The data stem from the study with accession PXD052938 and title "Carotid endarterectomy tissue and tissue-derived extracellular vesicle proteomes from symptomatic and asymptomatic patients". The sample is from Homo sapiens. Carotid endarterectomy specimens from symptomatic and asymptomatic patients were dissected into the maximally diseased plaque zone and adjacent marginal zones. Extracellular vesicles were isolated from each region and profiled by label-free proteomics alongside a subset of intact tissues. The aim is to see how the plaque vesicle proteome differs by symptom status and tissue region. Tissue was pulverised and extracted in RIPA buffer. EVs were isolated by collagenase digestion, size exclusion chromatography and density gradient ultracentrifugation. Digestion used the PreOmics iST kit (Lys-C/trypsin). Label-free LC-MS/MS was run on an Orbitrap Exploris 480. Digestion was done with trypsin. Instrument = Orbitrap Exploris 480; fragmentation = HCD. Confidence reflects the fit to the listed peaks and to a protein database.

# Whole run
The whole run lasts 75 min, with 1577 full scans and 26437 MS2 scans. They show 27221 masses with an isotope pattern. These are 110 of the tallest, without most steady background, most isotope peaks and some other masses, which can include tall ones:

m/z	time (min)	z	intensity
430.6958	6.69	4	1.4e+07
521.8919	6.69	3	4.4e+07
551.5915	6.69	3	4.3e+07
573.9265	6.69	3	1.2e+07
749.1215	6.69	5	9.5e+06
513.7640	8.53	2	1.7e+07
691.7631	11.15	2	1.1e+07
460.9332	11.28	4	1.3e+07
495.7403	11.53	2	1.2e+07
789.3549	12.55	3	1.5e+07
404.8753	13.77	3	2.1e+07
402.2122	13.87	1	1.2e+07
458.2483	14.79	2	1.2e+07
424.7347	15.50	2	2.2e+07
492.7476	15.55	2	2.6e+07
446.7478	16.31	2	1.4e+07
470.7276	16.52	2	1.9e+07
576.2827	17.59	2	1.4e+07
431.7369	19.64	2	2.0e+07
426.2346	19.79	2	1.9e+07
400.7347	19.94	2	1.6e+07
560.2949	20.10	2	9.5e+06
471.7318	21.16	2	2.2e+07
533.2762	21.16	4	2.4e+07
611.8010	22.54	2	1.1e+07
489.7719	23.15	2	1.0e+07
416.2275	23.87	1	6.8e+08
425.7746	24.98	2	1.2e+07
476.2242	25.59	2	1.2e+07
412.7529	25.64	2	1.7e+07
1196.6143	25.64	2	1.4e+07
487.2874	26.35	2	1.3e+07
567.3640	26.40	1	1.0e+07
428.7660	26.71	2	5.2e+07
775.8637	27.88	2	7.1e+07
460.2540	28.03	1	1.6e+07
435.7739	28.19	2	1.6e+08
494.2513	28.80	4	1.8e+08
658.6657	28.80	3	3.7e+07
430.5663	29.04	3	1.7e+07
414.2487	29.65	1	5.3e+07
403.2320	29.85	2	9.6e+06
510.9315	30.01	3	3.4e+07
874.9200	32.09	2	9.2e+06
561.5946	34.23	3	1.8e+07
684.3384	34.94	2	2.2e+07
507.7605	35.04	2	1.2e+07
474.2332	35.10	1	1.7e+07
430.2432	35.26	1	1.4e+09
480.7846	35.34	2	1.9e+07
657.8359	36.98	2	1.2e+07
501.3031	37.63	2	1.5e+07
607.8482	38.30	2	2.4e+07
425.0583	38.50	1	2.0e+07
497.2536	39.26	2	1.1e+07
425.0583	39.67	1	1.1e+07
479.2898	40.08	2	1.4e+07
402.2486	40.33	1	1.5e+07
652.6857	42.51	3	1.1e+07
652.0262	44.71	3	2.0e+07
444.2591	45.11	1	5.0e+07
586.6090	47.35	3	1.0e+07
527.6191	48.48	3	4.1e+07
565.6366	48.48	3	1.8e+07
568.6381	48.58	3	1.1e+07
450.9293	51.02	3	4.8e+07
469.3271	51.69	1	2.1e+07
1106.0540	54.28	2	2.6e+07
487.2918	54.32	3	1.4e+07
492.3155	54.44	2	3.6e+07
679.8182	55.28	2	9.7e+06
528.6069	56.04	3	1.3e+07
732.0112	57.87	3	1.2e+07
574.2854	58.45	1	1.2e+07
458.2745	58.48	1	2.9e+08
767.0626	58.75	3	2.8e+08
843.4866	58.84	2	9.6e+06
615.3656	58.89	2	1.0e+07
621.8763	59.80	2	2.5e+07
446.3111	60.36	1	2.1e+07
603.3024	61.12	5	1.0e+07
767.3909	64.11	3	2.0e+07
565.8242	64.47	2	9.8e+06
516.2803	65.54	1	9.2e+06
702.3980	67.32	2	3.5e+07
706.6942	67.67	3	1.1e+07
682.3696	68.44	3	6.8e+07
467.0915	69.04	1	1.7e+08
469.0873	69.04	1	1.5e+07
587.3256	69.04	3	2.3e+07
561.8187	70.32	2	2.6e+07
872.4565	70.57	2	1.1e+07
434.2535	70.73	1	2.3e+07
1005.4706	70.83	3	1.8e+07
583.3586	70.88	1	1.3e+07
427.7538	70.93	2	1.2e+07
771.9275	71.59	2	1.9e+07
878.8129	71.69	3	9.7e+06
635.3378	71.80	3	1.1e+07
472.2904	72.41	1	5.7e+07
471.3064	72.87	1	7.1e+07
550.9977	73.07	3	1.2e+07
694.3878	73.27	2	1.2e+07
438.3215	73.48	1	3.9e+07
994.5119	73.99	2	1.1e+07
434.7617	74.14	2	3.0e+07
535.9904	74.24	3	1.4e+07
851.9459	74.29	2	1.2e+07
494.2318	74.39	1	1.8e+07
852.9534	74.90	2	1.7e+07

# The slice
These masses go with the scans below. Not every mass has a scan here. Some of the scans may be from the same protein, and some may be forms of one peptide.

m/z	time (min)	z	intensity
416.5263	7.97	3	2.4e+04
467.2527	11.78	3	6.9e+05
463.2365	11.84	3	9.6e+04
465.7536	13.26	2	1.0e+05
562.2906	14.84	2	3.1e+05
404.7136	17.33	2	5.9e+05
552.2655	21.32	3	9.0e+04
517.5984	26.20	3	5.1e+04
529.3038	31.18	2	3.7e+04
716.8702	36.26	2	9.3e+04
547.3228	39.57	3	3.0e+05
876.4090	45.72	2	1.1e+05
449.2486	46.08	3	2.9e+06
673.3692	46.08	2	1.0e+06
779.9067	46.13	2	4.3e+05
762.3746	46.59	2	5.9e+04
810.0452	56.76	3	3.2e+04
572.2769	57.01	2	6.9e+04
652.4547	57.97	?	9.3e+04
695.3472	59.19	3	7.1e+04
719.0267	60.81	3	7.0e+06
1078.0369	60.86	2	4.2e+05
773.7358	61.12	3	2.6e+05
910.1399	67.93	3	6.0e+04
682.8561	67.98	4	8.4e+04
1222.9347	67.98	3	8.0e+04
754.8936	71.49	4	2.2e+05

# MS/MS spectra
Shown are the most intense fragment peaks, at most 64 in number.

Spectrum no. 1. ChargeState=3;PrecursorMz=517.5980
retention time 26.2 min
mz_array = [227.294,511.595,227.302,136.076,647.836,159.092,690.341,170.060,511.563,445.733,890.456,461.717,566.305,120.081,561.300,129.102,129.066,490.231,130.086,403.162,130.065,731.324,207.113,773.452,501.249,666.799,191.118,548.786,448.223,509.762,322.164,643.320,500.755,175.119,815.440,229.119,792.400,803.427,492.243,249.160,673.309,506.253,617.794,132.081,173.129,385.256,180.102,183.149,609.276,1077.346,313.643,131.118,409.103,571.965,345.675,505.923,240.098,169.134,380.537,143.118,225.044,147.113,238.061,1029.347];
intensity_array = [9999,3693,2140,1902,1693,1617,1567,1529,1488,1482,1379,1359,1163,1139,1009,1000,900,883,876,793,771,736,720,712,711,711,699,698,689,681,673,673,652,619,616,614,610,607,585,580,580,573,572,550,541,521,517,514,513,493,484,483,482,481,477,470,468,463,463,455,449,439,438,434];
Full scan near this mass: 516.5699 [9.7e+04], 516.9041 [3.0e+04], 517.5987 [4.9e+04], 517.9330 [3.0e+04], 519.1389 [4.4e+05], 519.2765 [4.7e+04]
Sequence: QQYLQSIEEREK
Chance of being right: 99%
Protein: Succinate dehydrogenase [ubiquinone] iron-sulfur subunit, mitochondrial (SDHB, P21912)
Labelled peaks: {"y(1)-H2O": 129.102, "y(1)-NH3": 130.086, "imm Y": 136.076, "y(1)": 147.113, "b(2)-NH3": 240.098, "y(5)^2+": 345.675, "b(3)-NH3": 403.162, "y(7)^2+": 445.733, "YLQS internal": 492.243, "y(8)-H2O^2+": 500.755, "y(8)-NH3^2+": 501.249, "y(8)^2+": 509.762, "p-H2O^3+": 511.595, "y(4)": 561.300, "y(9)^2+": 566.305, "b(5)-H2O": 643.320, "y(10)^2+": 647.836, "y(5)-NH3": 673.309, "y(5)": 690.341, "y(6)": 803.427, "y(7)": 890.456}

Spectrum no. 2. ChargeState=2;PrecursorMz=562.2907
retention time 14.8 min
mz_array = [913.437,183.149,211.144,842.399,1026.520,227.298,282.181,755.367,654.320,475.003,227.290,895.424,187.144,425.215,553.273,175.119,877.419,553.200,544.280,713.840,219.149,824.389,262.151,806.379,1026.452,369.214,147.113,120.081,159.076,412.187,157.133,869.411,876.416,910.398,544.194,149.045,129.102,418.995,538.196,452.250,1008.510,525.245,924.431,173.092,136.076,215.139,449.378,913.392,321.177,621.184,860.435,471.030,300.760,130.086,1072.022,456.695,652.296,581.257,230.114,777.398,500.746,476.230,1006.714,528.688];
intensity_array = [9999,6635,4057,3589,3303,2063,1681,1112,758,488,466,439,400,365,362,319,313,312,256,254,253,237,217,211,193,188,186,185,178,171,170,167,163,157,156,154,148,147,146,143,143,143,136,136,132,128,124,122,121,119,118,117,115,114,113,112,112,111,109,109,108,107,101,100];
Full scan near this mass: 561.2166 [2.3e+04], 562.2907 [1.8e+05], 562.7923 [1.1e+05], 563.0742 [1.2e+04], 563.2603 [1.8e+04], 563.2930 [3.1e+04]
Sequence: PLASTTQYSR
Chance of being right: 99%
Protein: Myoferlin (MYOF, Q9NZM1) (or a close relative)
Labelled peaks: {"imm Y": 136.076, "AS internal": 159.076, "y(1)": 175.119, "a(2)": 183.149, "b(2)": 211.144, "TQ internal": 230.114, "y(2)": 262.151, "b(3)": 282.181, "b(4)": 369.214, "y(3)": 425.215, "b(5)-H2O": 452.250, "y(4)": 553.273, "y(5)": 654.320, "y(6)": 755.367, "y(7)-H2O": 824.389, "y(7)": 842.399, "y(8)-H2O": 895.424, "y(8)": 913.437, "y(9)-H2O": 1008.510, "y(9)": 1026.520}

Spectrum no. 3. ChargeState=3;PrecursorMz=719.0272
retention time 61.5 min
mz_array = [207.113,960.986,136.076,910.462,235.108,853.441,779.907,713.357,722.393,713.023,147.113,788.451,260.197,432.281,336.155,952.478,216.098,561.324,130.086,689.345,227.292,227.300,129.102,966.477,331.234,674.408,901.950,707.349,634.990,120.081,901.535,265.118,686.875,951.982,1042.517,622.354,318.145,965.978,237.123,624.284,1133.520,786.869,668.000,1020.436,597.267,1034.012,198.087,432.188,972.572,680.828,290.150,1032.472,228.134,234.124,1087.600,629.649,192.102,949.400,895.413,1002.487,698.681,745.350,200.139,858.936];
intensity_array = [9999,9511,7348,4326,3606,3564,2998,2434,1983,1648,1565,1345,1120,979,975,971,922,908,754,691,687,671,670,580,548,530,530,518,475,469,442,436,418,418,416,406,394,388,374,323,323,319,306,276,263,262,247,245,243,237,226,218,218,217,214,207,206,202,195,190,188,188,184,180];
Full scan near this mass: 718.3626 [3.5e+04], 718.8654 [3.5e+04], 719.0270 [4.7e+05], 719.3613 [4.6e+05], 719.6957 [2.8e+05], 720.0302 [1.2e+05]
Sequence: AYTNFDAERDALNIETAIK
Chance of being right: 99%
Protein: Annexin A2 (ANXA2, P07355) (or a close relative)
Labelled peaks: {"imm F": 120.081, "y(1)-H2O": 129.102, "y(1)-NH3": 130.086, "imm Y": 136.076, "y(1)": 147.113, "TN-H2O internal": 198.087, "LN-CO internal": 200.139, "a(2)": 207.113, "TN internal": 216.098, "LN internal": 228.134, "b(2)": 235.108, "YT-CO internal": 237.123, "y(2)": 260.197, "YT internal": 265.118, "b(3)-H2O": 318.145, "y(3)": 331.234, "b(3)": 336.155, "b(4)-H2O": 432.188, "y(4)": 432.281, "y(5)": 561.324, "b(5)": 597.267, "y(11)^2+": 622.354, "y(6)": 674.408, "y(12)^2+": 686.875, "p-H2O^3+": 713.023, "p-NH3^3+": 713.357, "y(13)^2+": 722.393, "y(14)^2+": 779.907, "y(7)": 788.451, "y(15)^2+": 853.441, "y(8)": 901.535, "y(16)-NH3^2+": 901.950, "y(16)^2+": 910.462, "y(17)-H2O^2+": 951.982, "y(17)-NH3^2+": 952.478, "y(17)^2+": 960.986, "y(9)": 972.572, "y(18)-NH3^2+": 1034.012, "y(18)^2+": 1042.517, "y(10)": 1087.600}

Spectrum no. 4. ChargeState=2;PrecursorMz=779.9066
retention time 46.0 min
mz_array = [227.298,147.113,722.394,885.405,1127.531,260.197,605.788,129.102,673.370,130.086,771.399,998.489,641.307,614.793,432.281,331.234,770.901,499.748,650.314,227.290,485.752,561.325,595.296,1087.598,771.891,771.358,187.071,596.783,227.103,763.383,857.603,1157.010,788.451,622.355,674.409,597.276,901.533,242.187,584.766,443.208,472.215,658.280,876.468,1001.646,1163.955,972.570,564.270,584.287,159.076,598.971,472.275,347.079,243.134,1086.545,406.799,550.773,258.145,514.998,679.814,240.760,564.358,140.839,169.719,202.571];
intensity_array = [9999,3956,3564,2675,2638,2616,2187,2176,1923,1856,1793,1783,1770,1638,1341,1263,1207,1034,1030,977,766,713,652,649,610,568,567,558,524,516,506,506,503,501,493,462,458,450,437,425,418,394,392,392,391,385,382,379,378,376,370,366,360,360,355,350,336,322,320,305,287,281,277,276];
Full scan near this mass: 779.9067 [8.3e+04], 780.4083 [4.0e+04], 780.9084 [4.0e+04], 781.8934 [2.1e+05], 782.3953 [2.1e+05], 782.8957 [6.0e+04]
Relative to scan 3, the neutral mass is about 596.26 Da lighter. Recurring here: scan 3's y(5), y(6), y(7), y(8), y(9), y(10), y(11)^2+ and y(13)^2+.
Sequence: DAERDALNIETAIK
Chance of being right: 99%
Protein: Annexin A2 (ANXA2, P07355) (or a close relative)
Labelled peaks: {"y(1)-H2O": 129.102, "y(1)-NH3": 130.086, "y(1)": 147.113, "a(2)": 159.076, "b(2)": 187.071, "y(2)-H2O": 242.187, "IE internal": 243.134, "y(2)": 260.197, "y(3)": 331.234, "y(4)": 432.281, "b(8)^2+": 443.208, "b(4)": 472.215, "b(9)^2+": 499.748, "y(5)": 561.325, "b(10)^2+": 564.270, "b(11)-H2O^2+": 605.788, "b(11)^2+": 614.793, "y(11)^2+": 622.355, "b(12)-H2O^2+": 641.307, "b(12)^2+": 650.314, "b(6)": 658.280, "y(6)": 674.409, "y(13)^2+": 722.394, "p-H2O^2+": 770.901, "b(7)": 771.358, "p-NH3^2+": 771.399, "y(7)": 788.451, "b(8)": 885.405, "y(8)": 901.533, "y(9)": 972.570, "b(9)": 998.489, "y(10)": 1087.598, "b(10)": 1127.531}

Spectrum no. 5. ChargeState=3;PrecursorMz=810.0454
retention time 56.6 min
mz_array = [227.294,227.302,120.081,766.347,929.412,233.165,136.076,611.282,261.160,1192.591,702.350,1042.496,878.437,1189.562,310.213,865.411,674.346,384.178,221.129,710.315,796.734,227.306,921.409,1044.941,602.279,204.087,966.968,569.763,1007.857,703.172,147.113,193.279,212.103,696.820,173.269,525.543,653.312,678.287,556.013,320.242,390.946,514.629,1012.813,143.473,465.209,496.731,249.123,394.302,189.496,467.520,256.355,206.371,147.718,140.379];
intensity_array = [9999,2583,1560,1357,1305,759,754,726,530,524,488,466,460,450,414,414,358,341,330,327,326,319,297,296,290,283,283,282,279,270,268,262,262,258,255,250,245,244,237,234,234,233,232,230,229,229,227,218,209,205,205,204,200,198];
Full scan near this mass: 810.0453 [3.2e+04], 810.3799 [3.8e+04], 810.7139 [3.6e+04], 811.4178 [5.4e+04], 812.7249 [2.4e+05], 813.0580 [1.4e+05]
Sequence: FISGSM[Oxidation]AGATAQTFIYPM[Dioxidation]EVMK
Chance of being right: 25%
Runners-up: FISGSM[Oxidation]AGATAQTFIYPMEVM[Dioxidation]K - 15%
Protein: Mitochondrial adenyl nucleotide antiporter SLC25A24 (SLC25A24, Q6NUK1), if the peptide is right
Labelled peaks under the best match: {"imm F": 120.081, "imm Y": 136.076, "y(1)": 147.113, "a(2)": 233.165, "b(2)": 261.160, "y(7)^2+": 465.209, "b(7)": 710.315, "y(6)": 766.347, "b(10)-H2O": 921.409, "y(7)": 929.412, "y(8)": 1042.496, "y(9)": 1189.562}

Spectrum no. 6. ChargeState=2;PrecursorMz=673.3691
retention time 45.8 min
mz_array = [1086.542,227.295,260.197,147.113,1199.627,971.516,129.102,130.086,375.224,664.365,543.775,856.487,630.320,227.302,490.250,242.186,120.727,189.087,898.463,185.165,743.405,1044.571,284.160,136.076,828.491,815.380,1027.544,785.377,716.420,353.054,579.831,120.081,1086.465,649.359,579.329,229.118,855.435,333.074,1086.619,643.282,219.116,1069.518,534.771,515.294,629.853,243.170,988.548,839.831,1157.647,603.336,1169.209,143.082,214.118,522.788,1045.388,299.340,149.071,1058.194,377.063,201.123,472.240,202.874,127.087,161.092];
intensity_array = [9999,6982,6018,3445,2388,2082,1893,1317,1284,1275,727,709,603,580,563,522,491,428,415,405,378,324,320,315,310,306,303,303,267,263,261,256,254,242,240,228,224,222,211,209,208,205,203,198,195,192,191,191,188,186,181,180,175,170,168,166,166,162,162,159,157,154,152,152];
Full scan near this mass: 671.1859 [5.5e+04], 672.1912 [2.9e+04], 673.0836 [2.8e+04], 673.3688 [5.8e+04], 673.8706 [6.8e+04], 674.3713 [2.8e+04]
Sequence: STIGRDLIDDLK
Chance of being right: 99%
Protein: Annexin A4 (ANXA4, P09525)
Labelled peaks: {"y(1)-H2O": 129.102, "y(1)-NH3": 130.086, "y(1)": 147.113, "a(2)": 161.092, "b(2)": 189.087, "DL-CO internal": 201.123, "DL internal": 229.118, "y(2)-H2O": 242.186, "y(2)-NH3": 243.170, "y(2)": 260.197, "b(3)-H2O": 284.160, "y(3)": 375.224, "y(4)-H2O": 472.240, "y(4)": 490.250, "b(5)": 515.294, "y(9)^2+": 522.788, "b(10)-H2O^2+": 534.771, "b(10)^2+": 543.775, "y(10)^2+": 579.329, "y(10)^2+ 13C": 579.831, "y(5)": 603.336, "y(11)^2+": 629.853, "b(6)": 630.320, "p-H2O^2+": 664.365, "y(6)": 716.420, "b(7)": 743.405, "a(8)": 828.491, "b(8)": 856.487, "b(9)": 971.516, "y(9)-NH3": 1027.544, "y(9)": 1044.571, "b(10)-NH3": 1069.518, "b(10)": 1086.542, "y(10)": 1157.647, "b(11)": 1199.627}

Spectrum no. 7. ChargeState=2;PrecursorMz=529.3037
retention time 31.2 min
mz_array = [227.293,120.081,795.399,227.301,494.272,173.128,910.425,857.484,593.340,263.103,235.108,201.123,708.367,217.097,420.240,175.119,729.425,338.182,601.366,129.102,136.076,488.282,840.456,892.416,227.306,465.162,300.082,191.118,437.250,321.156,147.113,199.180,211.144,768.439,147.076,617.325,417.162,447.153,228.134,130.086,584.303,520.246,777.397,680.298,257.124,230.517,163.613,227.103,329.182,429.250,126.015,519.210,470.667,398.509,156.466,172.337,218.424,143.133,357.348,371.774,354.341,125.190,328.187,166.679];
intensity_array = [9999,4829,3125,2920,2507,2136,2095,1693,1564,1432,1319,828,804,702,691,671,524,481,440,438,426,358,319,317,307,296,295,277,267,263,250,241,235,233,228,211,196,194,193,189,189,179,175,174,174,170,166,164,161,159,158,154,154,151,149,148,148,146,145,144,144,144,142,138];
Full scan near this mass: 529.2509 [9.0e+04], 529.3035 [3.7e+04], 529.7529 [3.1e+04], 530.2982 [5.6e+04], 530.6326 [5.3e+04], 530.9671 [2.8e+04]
Sequence: ISQLQAELR
Chance of being right: 25%
Protein: Galactosylgalactosylxylosylprotein 3-beta-glucuronosyltransferase 3 (B3GAT3, O94766), if the peptide is right
Labelled peaks: {"a(2)": 173.128, "y(1)": 175.119, "b(2)": 201.123, "b(3)": 329.182, "y(7)-H2O^2+": 420.240, "y(7)^2+": 429.250, "y(4)": 488.282, "y(6)": 729.425, "y(7)-NH3": 840.456, "y(7)": 857.484}

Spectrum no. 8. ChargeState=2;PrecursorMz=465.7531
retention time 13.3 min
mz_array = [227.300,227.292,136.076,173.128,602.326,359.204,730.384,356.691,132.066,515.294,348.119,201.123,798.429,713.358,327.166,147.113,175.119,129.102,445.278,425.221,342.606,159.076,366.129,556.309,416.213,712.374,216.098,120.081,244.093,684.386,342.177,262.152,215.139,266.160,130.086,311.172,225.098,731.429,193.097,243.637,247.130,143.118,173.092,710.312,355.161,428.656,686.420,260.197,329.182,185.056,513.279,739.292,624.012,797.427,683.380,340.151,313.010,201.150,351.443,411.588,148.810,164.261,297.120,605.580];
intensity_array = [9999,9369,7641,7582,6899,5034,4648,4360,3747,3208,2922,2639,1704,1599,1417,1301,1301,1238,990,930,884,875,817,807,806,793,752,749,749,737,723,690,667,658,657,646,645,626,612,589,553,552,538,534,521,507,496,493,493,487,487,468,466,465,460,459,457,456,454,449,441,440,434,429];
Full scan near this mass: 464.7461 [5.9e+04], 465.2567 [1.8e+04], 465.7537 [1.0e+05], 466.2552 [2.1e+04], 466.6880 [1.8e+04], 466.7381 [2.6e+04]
Sequence: QSISGVPSR
Chance of being right: 99%
Protein: Immunoglobulin kappa variable 6D-21 (IGKV6D-21, A0A0A0MT36) (or a close relative)
Labelled peaks: {"y(1)": 175.119, "b(2)": 216.098, "y(2)": 262.152, "b(3)-H2O": 311.172, "b(3)": 329.182, "y(3)-NH3": 342.177, "y(3)": 359.204, "b(4)": 416.213, "y(5)": 515.294, "y(6)": 602.326}

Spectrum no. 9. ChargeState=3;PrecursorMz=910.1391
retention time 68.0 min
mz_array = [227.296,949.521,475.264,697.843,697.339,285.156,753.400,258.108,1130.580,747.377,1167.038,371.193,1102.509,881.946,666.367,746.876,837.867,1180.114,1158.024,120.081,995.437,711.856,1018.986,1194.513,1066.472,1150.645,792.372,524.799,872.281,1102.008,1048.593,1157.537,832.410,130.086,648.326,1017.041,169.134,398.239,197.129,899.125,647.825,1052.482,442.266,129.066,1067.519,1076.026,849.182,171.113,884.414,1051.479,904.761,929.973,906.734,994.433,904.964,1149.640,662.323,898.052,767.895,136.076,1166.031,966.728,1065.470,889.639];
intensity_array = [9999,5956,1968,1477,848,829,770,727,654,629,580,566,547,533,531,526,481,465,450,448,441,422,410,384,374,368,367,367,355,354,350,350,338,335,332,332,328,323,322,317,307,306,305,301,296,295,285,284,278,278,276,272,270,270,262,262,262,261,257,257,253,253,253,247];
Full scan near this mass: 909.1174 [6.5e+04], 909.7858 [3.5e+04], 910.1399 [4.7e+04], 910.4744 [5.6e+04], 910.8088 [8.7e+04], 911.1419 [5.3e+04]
Sequence: GAEIVADTFRDFAVSTVPVSGPSHLR
Chance of being right: 90%
Protein: Putative hydrolase DDAH2 (DDAH2, O95865)
Labelled peaks: {"imm F": 120.081, "b(2)": 129.066, "b(3)": 258.108, "b(4)": 371.193, "y(9)^2+": 475.264, "y(10)^2+": 524.799, "y(6)": 666.367, "b(13)^2+": 697.339, "b(14)^2+": 746.876, "b(14)^2+ 13C": 747.377, "y(7)": 753.400, "b(16)-NH3^2+": 832.410, "b(18)-H2O^2+": 929.973, "y(9)": 949.521, "y(10)": 1048.593, "y(11)": 1149.640, "y(11) 13C": 1150.645}

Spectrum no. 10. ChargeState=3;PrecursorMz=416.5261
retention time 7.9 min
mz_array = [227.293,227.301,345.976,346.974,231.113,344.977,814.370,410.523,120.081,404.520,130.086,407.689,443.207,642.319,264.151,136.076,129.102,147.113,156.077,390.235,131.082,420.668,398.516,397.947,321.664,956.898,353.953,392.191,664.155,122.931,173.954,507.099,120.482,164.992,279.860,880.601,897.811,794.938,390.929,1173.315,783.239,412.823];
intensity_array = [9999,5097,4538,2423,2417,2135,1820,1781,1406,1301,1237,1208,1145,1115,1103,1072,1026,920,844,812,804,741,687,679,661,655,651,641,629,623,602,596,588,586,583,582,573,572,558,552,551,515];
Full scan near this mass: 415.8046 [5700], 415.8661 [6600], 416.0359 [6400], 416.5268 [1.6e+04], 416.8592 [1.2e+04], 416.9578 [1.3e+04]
Sequence: QFSAGDN[Deamidated]HSGVK
Chance of being right: 99%
Protein: Sushi domain-containing protein 5 (SUSD5, O60279)
Labelled peaks: {"imm F": 120.081, "y(1)-H2O": 129.102, "y(1)-NH3": 130.086, "y(1)": 147.113, "y(5)^2+": 264.151, "y(6)^2+": 321.664, "y(4)": 390.235, "y(8)^2+": 407.689, "p-H2O^3+": 410.523, "b(8)-H2O^2+": 420.668, "y(9)^2+": 443.207, "y(6)": 642.319, "y(8)": 814.370}

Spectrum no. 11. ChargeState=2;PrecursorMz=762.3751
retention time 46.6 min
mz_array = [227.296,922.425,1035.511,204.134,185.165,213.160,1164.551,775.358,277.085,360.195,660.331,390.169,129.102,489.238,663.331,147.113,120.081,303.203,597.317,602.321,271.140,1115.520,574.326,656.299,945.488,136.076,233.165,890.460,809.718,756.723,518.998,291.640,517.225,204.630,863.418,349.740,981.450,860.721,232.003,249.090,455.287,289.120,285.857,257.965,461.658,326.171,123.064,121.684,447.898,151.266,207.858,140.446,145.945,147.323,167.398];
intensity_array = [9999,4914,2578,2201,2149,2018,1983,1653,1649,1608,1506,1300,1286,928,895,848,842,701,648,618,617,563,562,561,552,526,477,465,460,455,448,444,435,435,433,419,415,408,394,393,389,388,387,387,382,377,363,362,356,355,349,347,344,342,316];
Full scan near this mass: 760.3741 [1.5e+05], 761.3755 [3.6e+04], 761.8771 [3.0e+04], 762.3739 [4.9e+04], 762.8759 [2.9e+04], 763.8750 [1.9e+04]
Sequence: VIM[Oxidation]ELFDNDQVGK
Chance of being right: 99%
Protein: Myoferlin (MYOF, Q9NZM1)
Labelled peaks: {"imm F": 120.081, "y(1)-H2O": 129.102, "y(1)": 147.113, "a(2)": 185.165, "y(2)": 204.134, "b(2)": 213.160, "M[Oxidation]E-CO internal": 249.090, "M[Oxidation]E internal": 277.085, "y(3)": 303.203, "b(3)": 360.195, "IM[Oxidation]E internal": 390.169, "b(4)": 489.238, "a(5)": 574.326, "b(5)": 602.321, "y(11)^2+": 656.299, "y(6)": 660.331, "y(7)": 775.358, "y(8)": 922.425, "y(9)": 1035.511, "y(10)": 1164.551}

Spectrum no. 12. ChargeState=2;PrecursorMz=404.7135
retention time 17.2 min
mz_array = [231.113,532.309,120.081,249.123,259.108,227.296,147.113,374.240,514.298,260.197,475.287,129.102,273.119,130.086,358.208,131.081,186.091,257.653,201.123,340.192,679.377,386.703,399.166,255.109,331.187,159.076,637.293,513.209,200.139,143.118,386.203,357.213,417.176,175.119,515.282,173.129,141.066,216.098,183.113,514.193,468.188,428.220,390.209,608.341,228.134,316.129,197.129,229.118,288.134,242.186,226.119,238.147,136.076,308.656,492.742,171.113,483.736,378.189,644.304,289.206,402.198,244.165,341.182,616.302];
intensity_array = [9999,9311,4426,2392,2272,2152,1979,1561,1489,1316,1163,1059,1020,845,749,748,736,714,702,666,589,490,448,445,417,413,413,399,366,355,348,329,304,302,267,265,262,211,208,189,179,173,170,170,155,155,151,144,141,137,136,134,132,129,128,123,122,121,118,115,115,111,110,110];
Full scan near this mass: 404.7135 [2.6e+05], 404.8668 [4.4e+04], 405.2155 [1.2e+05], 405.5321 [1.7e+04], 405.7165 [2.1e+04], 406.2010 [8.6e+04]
Sequence: EFGTNIK
Chance of being right: 99%
Protein: Endoplasmin (HSP90B1, P14625) (or a close relative)
Labelled peaks: {"imm F": 120.081, "y(1)-H2O": 129.102, "y(1)-NH3": 130.086, "GT-CO internal": 131.081, "GT-H2O internal": 141.066, "y(1)": 147.113, "GT internal": 159.076, "NI-CO internal": 200.139, "TN internal": 216.098, "NI internal": 228.134, "y(4)^2+": 238.147, "y(2)-H2O": 242.186, "a(2)": 249.123, "GTN-H2O internal": 255.109, "y(5)-H2O^2+": 257.653, "b(2)-H2O": 259.108, "y(2)": 260.197, "GTN internal": 273.119, "b(3)-H2O": 316.129, "y(6)-H2O^2+": 331.187, "y(6)^2+": 340.192, "y(3)-NH3": 357.213, "y(3)": 374.240, "GTNI internal": 386.203, "b(4)-H2O": 417.176, "y(4)": 475.287, "y(5)-H2O": 514.298, "y(5)-NH3": 515.282, "y(5)": 532.309, "b(6)-H2O": 644.304, "y(6)": 679.377}

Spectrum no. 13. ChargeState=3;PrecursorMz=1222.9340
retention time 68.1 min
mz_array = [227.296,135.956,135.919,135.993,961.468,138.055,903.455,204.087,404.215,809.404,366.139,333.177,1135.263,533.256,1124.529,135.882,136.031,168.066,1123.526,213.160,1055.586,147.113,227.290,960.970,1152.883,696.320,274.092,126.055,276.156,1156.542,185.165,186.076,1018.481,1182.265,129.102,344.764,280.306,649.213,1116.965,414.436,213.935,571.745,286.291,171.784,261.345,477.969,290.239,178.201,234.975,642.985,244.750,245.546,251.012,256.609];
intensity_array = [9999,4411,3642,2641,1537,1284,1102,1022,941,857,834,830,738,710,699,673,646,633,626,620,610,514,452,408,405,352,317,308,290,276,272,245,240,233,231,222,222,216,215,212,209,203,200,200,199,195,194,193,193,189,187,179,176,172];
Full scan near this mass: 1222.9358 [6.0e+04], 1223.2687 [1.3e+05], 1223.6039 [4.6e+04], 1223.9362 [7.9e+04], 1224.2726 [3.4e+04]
Sequence: VLVSLSAGGRDEGNYLDDALVRQDAQDLYEAGEK
Chance of being right: 90%
Protein: Annexin A4 (ANXA4, P09525)
Labelled peaks: {"y(1)-H2O": 129.102, "y(1)": 147.113, "a(2)": 185.165, "b(2)": 213.160, "y(2)": 276.156, "y(3)": 333.177, "y(4)": 404.215, "y(5)": 533.256, "y(6)": 696.320, "y(7)": 809.404, "y(16)^2+": 903.455, "y(17)^2+": 960.970, "y(18)^2+": 1018.481, "b(11)": 1055.586, "y(10)": 1123.526, "y(10) 13C": 1124.529}

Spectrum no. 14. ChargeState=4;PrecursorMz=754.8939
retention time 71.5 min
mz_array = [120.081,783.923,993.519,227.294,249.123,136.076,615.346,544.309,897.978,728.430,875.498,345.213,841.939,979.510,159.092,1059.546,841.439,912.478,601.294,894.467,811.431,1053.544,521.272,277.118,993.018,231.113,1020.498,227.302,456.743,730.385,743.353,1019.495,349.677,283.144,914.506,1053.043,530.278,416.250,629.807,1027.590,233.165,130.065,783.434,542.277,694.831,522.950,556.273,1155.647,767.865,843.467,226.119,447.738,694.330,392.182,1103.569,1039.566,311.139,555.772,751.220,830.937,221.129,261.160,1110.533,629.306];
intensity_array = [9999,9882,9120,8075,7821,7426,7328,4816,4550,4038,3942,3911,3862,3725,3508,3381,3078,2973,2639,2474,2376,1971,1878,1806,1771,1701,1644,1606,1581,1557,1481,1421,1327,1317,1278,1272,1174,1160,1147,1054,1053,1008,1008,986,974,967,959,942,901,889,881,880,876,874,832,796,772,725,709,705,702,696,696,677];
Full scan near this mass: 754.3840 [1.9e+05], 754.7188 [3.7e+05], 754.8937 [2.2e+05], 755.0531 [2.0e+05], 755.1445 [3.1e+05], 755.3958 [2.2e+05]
Sequence: SDRIEPLTFYLDPQWQLALNPSERK
Chance of being right: 99%
Protein: Ectonucleotide pyrophosphatase/phosphodiesterase family member 1 (ENPP1, P22413)
Labelled peaks: {"imm F": 120.081, "imm Y": 136.076, "imm W": 159.092, "TF-CO internal": 221.129, "PQ internal": 226.119, "TF-H2O internal": 231.113, "TF internal": 249.123, "FY-CO internal": 283.144, "FY internal": 311.139, "b(6)^2+": 349.677, "YLD internal": 392.182, "b(8)-H2O^2+": 447.738, "b(8)^2+": 456.743, "b(9)-H2O^2+": 521.272, "y(13)^3+": 522.950, "b(9)^2+": 530.278, "b(5)": 601.294, "y(6)": 730.385, "a(7)": 783.434, "y(13)^2+": 783.923, "b(7)": 811.431, "y(14)^2+": 841.439, "y(14)^2+ 13C": 841.939, "y(7)": 843.467, "b(8)-H2O": 894.467, "y(15)^2+": 897.978, "b(8)": 912.478, "y(8)": 914.506, "y(16)^2+": 979.510, "y(9)": 1027.590, "y(17)^2+": 1053.043, "y(17)^2+ 13C": 1053.544, "b(9)": 1059.546, "y(18)^2+": 1103.569, "y(10)": 1155.647}

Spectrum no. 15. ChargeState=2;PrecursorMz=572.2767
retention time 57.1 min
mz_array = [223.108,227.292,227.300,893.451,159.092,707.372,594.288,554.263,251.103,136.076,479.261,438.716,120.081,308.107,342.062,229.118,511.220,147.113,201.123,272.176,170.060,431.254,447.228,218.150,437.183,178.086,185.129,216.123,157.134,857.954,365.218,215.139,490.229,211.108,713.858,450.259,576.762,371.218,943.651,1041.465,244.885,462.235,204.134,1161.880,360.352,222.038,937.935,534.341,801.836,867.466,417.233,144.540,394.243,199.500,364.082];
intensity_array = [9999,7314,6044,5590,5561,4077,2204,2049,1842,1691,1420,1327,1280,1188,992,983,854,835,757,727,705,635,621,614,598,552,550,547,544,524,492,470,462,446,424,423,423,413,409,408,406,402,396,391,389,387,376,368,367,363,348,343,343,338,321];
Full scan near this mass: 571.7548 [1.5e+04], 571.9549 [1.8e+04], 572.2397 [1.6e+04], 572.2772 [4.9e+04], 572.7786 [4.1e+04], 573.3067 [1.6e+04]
Sequence: SYWLDNFAK
Chance of being right: 99%
Protein: Mitochondrial adenyl nucleotide antiporter SLC25A24 (SLC25A24, Q6NUK1)
Labelled peaks: {"imm F": 120.081, "imm Y": 136.076, "y(1)": 147.113, "imm W": 159.092, "y(2)-NH3": 201.123, "y(2)": 218.150, "a(2)": 223.108, "LD internal": 229.118, "b(2)": 251.103, "y(3)": 365.218, "b(3)": 437.183, "y(7)-NH3^2+": 438.716, "y(7)^2+": 447.228, "y(4)-NH3": 462.235, "y(4)": 479.261, "LDNF internal": 490.229, "y(5)": 594.288, "y(6)": 707.372, "y(7)": 893.451}

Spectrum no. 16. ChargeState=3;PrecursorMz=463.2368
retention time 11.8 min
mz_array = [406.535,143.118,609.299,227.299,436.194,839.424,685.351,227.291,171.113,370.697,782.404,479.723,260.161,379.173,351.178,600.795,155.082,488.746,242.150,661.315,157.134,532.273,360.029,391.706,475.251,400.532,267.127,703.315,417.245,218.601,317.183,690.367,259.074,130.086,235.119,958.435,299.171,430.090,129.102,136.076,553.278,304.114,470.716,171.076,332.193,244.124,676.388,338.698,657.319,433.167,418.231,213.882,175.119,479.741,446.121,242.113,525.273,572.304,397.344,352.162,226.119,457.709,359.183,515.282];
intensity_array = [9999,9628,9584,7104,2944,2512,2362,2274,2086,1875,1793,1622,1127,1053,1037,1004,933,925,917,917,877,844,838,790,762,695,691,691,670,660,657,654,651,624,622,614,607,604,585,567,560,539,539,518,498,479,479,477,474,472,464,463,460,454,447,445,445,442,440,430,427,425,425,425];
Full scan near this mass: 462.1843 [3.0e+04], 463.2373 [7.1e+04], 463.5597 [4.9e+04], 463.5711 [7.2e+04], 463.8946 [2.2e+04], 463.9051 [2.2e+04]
Sequence: GLP[Oxidation]GAHGPP[Oxidation]GPTGP[Oxidation]K
Chance of being right: 70%
Protein: Collagen alpha-2(VIII) chain (COL8A2, P25067), if the peptide is right
Labelled peaks: {"y(1)-H2O": 129.102, "y(1)-NH3": 130.086, "a(2)": 143.118, "GP internal": 155.082, "P[Oxidation]G internal": 171.076, "b(2)": 171.113, "P[Oxidation]GA internal": 242.113, "y(2)-H2O": 242.150, "y(2)": 260.161, "y(3)-H2O": 299.171, "y(3)": 317.183, "P[Oxidation]GAH internal": 379.173, "y(8)^2+": 391.706, "y(13)^3+": 406.535, "y(4)": 418.231, "P[Oxidation]GAHG internal": 436.194, "y(10)-H2O^2+": 479.741, "y(10)^2+": 488.746, "y(5)": 515.282, "y(6)": 572.304, "y(13)^2+": 609.299, "y(7)": 685.351, "y(8)": 782.404, "y(9)": 839.424}

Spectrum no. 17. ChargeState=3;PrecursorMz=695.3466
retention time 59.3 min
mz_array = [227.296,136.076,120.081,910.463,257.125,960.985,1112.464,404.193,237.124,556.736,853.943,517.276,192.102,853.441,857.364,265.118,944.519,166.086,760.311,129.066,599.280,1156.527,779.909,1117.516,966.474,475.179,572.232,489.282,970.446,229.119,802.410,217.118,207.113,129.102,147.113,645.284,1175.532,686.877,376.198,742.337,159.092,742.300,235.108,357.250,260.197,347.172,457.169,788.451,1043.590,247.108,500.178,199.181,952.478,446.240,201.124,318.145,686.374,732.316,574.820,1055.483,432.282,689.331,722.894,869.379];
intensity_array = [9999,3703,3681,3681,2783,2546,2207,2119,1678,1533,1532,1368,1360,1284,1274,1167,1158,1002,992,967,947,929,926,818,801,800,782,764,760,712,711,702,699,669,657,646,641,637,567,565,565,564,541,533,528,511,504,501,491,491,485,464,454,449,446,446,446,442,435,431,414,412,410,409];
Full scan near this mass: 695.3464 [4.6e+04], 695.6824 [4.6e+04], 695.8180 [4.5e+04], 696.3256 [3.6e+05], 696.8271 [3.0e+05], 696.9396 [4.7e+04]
Compared with scan 3, this peptide measures about 71.04 Da lighter. The peaks in common include scan 3's y(2), y(4), y(7), y(12)^2+, y(14)^2+, y(15)^2+, y(16)^2+ and y(17)^2+. Moved by the same mass: scan 3's b(3) to 265.118 (b(2) here).
Sequence: YTNFDAERDALNIETAIK
Chance of being right: 99%
Protein: Annexin A2 (ANXA2, P07355) (or a close relative)
Labelled peaks: {"imm F": 120.081, "y(1)-H2O": 129.102, "imm Y": 136.076, "y(1)": 147.113, "a(2)": 237.124, "b(2)-H2O": 247.108, "y(2)": 260.197, "b(2)": 265.118, "y(4)": 432.282, "b(9)^2+": 556.736, "y(12)^2+": 686.877, "y(14)^2+": 779.909, "y(7)": 788.451, "y(15)^2+": 853.441, "y(15)^2+ 13C": 853.943, "y(16)^2+": 910.463, "y(17)-NH3^2+": 952.478, "y(17)^2+": 960.985, "b(9)": 1112.464}

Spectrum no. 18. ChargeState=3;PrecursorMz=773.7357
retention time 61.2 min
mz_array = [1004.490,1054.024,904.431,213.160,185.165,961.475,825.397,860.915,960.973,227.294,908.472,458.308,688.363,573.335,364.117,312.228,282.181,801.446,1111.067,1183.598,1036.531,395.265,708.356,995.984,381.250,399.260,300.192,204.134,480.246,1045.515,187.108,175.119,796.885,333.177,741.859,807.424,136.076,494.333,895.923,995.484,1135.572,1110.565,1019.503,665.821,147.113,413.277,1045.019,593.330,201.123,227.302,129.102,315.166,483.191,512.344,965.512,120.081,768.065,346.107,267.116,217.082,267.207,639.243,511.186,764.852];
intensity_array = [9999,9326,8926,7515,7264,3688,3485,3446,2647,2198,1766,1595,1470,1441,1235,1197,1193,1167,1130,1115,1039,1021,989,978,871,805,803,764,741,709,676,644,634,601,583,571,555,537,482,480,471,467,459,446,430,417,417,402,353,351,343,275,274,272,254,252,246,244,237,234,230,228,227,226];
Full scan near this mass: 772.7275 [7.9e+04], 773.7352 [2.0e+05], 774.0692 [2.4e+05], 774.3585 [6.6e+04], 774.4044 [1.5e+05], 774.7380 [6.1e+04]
Sequence: VLVSLSAGGRDEGNYLDDALVR
Chance of being right: 99%
Protein: Annexin A4 (ANXA4, P09525)
Labelled peaks: {"imm Y": 136.076, "y(1)": 175.119, "a(2)": 185.165, "VS internal": 187.108, "SL internal": 201.123, "b(2)": 213.160, "LVS-H2O internal": 282.181, "LVS internal": 300.192, "b(3)": 312.228, "b(4)-H2O": 381.250, "b(4)": 399.260, "LVSL internal": 413.277, "y(4)": 458.308, "b(5)-H2O": 494.333, "b(5)": 512.344, "y(5)": 573.335, "y(6)": 688.363, "p-NH3^3+": 768.065, "y(14)^2+": 796.885, "y(7)": 801.446, "b(16)-H2O^2+": 807.424, "y(15)^2+": 825.397, "y(16)^2+": 860.915, "y(17)-NH3^2+": 895.923, "y(17)^2+": 904.431, "y(18)^2+": 960.973, "y(18)^2+ 13C": 961.475, "y(19)-H2O^2+": 995.484, "y(19)-NH3^2+": 995.984, "y(19)^2+": 1004.490, "y(20)-H2O^2+": 1045.019, "y(20)-NH3^2+": 1045.515, "y(20)^2+": 1054.024, "y(21)^2+": 1110.565, "y(21)^2+ 13C": 1111.067, "y(10)": 1135.572}
Another precursor seems to contribute: TDM[Oxidation]FQTVDLFEGK [z=2] - y(1) 147.113, y(2) 204.134, b(2) 217.082, y(3) 333.177, b(3) 364.117, y(4) 480.246, b(4) 511.186, y(5) 593.330, b(5) 639.243, y(6) 708.356, y(8) 908.472, y(9) 1036.531, y(10) 1183.598

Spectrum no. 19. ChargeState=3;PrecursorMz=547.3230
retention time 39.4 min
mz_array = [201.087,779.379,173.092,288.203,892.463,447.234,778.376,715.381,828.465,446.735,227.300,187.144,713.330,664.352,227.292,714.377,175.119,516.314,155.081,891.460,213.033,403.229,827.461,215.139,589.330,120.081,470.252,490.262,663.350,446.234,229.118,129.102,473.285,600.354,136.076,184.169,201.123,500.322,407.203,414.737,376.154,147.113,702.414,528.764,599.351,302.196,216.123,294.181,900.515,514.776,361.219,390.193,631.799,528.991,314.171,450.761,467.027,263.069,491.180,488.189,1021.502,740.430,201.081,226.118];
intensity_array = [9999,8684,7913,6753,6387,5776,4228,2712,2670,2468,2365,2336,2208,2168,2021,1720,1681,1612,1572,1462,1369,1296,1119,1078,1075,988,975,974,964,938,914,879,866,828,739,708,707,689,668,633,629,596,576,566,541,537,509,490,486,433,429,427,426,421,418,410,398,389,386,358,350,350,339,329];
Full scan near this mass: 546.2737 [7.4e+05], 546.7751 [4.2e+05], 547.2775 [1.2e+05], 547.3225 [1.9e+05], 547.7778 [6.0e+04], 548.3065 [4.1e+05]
Sequence: unknown

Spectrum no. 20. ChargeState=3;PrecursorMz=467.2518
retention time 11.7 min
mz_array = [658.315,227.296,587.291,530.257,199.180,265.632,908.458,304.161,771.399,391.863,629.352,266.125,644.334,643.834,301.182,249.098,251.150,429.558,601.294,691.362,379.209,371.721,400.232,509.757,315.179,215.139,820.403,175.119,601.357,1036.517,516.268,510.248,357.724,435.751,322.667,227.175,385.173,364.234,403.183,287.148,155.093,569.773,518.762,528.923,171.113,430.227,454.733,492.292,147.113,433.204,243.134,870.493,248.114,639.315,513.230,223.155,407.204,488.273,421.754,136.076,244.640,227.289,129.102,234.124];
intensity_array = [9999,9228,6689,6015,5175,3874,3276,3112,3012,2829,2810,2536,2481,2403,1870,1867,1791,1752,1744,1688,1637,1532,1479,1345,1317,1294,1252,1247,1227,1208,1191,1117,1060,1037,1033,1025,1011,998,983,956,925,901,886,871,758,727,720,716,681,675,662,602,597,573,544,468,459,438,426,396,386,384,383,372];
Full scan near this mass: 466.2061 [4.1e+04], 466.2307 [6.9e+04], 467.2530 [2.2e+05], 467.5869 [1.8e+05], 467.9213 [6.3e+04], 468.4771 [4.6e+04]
Sequence: ILHQHLGAPEER
Chance of being right: 99%
Protein: Myoferlin (MYOF, Q9NZM1)
Labelled peaks: {"LG internal": 171.113, "y(1)": 175.119, "a(2)": 199.180, "LH-CO internal": 223.155, "b(2)": 227.175, "LH internal": 251.150, "y(4)^2+": 265.632, "HQ internal": 266.125, "y(2)": 304.161, "b(5)^2+": 315.179, "b(3)": 364.234, "b(6)^2+": 371.721, "LHQ internal": 379.209, "y(10)^3+": 391.863, "b(7)^2+": 400.232, "HQH internal": 403.183, "y(11)^3+": 429.558, "y(3)": 433.204, "b(8)^2+": 435.751, "y(8)^2+": 454.733, "b(4)": 492.292, "y(9)-H2O^2+": 509.757, "y(9)-NH3^2+": 510.248, "y(4)-NH3": 513.230, "LHQH internal": 516.268, "y(9)^2+": 518.762, "y(4)": 530.257, "y(10)^2+": 587.291, "y(5)": 601.294, "a(5)": 601.357, "b(5)": 629.352, "y(11)^2+": 643.834, "y(11)^2+ 13C": 644.334, "y(6)": 658.315, "y(7)": 771.399, "b(8)": 870.493, "y(8)": 908.458, "y(9)": 1036.517}

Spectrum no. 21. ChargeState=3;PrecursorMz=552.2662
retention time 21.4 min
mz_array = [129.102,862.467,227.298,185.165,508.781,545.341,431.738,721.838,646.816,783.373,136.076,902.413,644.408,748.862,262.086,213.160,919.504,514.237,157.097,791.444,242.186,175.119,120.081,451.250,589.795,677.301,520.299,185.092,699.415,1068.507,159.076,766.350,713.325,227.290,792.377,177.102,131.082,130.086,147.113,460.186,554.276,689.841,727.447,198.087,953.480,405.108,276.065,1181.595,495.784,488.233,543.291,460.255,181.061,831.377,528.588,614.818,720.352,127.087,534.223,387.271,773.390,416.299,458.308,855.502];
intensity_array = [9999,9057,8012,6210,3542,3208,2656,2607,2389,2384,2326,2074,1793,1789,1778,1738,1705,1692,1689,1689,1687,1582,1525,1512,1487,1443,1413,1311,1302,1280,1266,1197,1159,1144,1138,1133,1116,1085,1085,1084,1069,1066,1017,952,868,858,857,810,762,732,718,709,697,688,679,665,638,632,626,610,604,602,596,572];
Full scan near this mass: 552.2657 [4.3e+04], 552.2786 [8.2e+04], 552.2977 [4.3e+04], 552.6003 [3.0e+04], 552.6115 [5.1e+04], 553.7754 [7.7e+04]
Sequence: ASGFNAM[Oxidation]EDAQTLRK
Chance of being right: 99%
Protein: Annexin A4 (ANXA4, P09525)
Labelled peaks: {"imm F": 120.081, "y(1)-H2O": 129.102, "y(1)-NH3": 130.086, "a(2)": 131.082, "y(1)": 147.113, "b(2)": 159.076, "b(3)-H2O": 198.087, "y(3)": 416.299, "b(5)-NH3": 460.186, "y(14)^3+": 528.588, "y(9)^2+": 554.276, "y(10)^2+": 589.795, "y(11)-CH4SO^2+": 614.818, "y(11)^2+": 646.816, "y(6)-NH3": 699.415, "y(12)^2+": 720.352, "y(13)^2+": 748.862, "y(14)-H2O^2+": 783.373, "y(14)^2+": 792.377}

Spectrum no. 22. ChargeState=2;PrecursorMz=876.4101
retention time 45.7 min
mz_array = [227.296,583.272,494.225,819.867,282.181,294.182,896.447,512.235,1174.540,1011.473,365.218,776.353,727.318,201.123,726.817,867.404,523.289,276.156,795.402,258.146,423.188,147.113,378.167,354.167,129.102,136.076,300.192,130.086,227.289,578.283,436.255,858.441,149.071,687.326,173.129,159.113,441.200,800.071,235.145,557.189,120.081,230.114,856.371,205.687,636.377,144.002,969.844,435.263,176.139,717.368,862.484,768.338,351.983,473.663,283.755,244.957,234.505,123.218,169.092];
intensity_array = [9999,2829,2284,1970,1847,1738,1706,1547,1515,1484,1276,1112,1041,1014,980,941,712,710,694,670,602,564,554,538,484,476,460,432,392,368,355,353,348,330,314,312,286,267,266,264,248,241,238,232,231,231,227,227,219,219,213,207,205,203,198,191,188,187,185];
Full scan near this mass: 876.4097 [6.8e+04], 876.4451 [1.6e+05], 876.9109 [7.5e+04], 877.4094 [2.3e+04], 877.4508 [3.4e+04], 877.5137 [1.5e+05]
Sequence: ISVYDYDTFTRDEK
Chance of being right: 99%
Protein: Myoferlin (MYOF, Q9NZM1)
Labelled peaks: {"imm F": 120.081, "y(1)-H2O": 129.102, "y(1)-NH3": 130.086, "imm Y": 136.076, "y(1)": 147.113, "a(2)": 173.129, "b(2)": 201.123, "y(2)-H2O": 258.146, "y(2)": 276.156, "b(3)-H2O": 282.181, "b(3)": 300.192, "VYD internal": 378.167, "YDYD internal": 557.189, "b(5)": 578.283, "y(11)^2+": 726.817, "y(11)^2+ 13C": 727.318, "y(12)^2+": 776.353, "y(6)": 795.402, "y(13)^2+": 819.867, "b(7)": 856.371, "p-H2O^2+": 867.404, "y(7)": 896.447, "y(8)": 1011.473, "y(9)": 1174.540}

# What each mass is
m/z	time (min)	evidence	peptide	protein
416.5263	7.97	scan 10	QFSAGDN[Deamidated]HSGVK	SUSD5
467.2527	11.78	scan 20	ILHQHLGAPEER	MYOF
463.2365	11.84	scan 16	GLP[Oxidation]GAHGPP[Oxidation]GPTGP[Oxidation]K (uncertain)	COL8A2, if the peptide is right
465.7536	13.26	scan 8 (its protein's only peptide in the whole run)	QSISGVPSR	IGKV6D-21 (or a close relative) (rests on one peptide)
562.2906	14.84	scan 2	PLASTTQYSR	MYOF (or a close relative)
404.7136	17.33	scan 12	EFGTNIK	HSP90B1 (or a close relative)
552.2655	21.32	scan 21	ASGFNAM[Oxidation]EDAQTLRK	ANXA4
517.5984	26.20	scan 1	QQYLQSIEEREK	SDHB
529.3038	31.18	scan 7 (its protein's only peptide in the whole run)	ISQLQAELR (only a guess)	B3GAT3, if the peptide is right (rests on one peptide)
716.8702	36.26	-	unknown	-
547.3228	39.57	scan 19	unknown	-
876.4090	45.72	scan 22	ISVYDYDTFTRDEK	MYOF
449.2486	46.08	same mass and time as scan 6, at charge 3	STIGRDLIDDLK	ANXA4
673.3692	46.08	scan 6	STIGRDLIDDLK	ANXA4
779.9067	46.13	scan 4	DAERDALNIETAIK	ANXA2 (or a close relative)
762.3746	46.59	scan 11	VIM[Oxidation]ELFDNDQVGK	MYOF
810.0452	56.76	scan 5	FISGSM[Oxidation]AGATAQTFIYPM[Dioxidation]EVMK (only a guess)	SLC25A24, if the peptide is right
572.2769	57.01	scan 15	SYWLDNFAK	SLC25A24
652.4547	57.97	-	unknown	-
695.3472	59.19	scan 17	YTNFDAERDALNIETAIK	ANXA2 (or a close relative)
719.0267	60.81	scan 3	AYTNFDAERDALNIETAIK	ANXA2 (or a close relative)
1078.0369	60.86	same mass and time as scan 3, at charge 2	AYTNFDAERDALNIETAIK	ANXA2 (or a close relative)
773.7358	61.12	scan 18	VLVSLSAGGRDEGNYLDDALVR	ANXA4
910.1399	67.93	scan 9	GAEIVADTFRDFAVSTVPVSGPSHLR	DDAH2
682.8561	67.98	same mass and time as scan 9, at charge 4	GAEIVADTFRDFAVSTVPVSGPSHLR	DDAH2
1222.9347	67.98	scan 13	VLVSLSAGGRDEGNYLDDALVRQDAQDLYEAGEK	ANXA4
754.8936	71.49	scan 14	SDRIEPLTFYLDPQWQLALNPSERK	ENPP1

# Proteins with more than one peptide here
- Scans 2, 11, 20 and 22: 4 peptides of Myoferlin (MYOF, Q9NZM1). These scans cover residues 612-621, 1211-1223, 1620-1633 and 1715-1726 of its 2061 residues. 1 of the peptides could also come from a close relative.
- Scans 3, 4 and 17: 3 peptides of Annexin A2 (ANXA2, P07355). These scans cover residues 29-47 of its 339 residues. Each could also come from a close relative.
- Scans 6, 13, 18 and 21: 4 peptides of Annexin A4 (ANXA4, P09525). These scans cover residues 11-25, 58-69 and 151-184 of its 319 residues.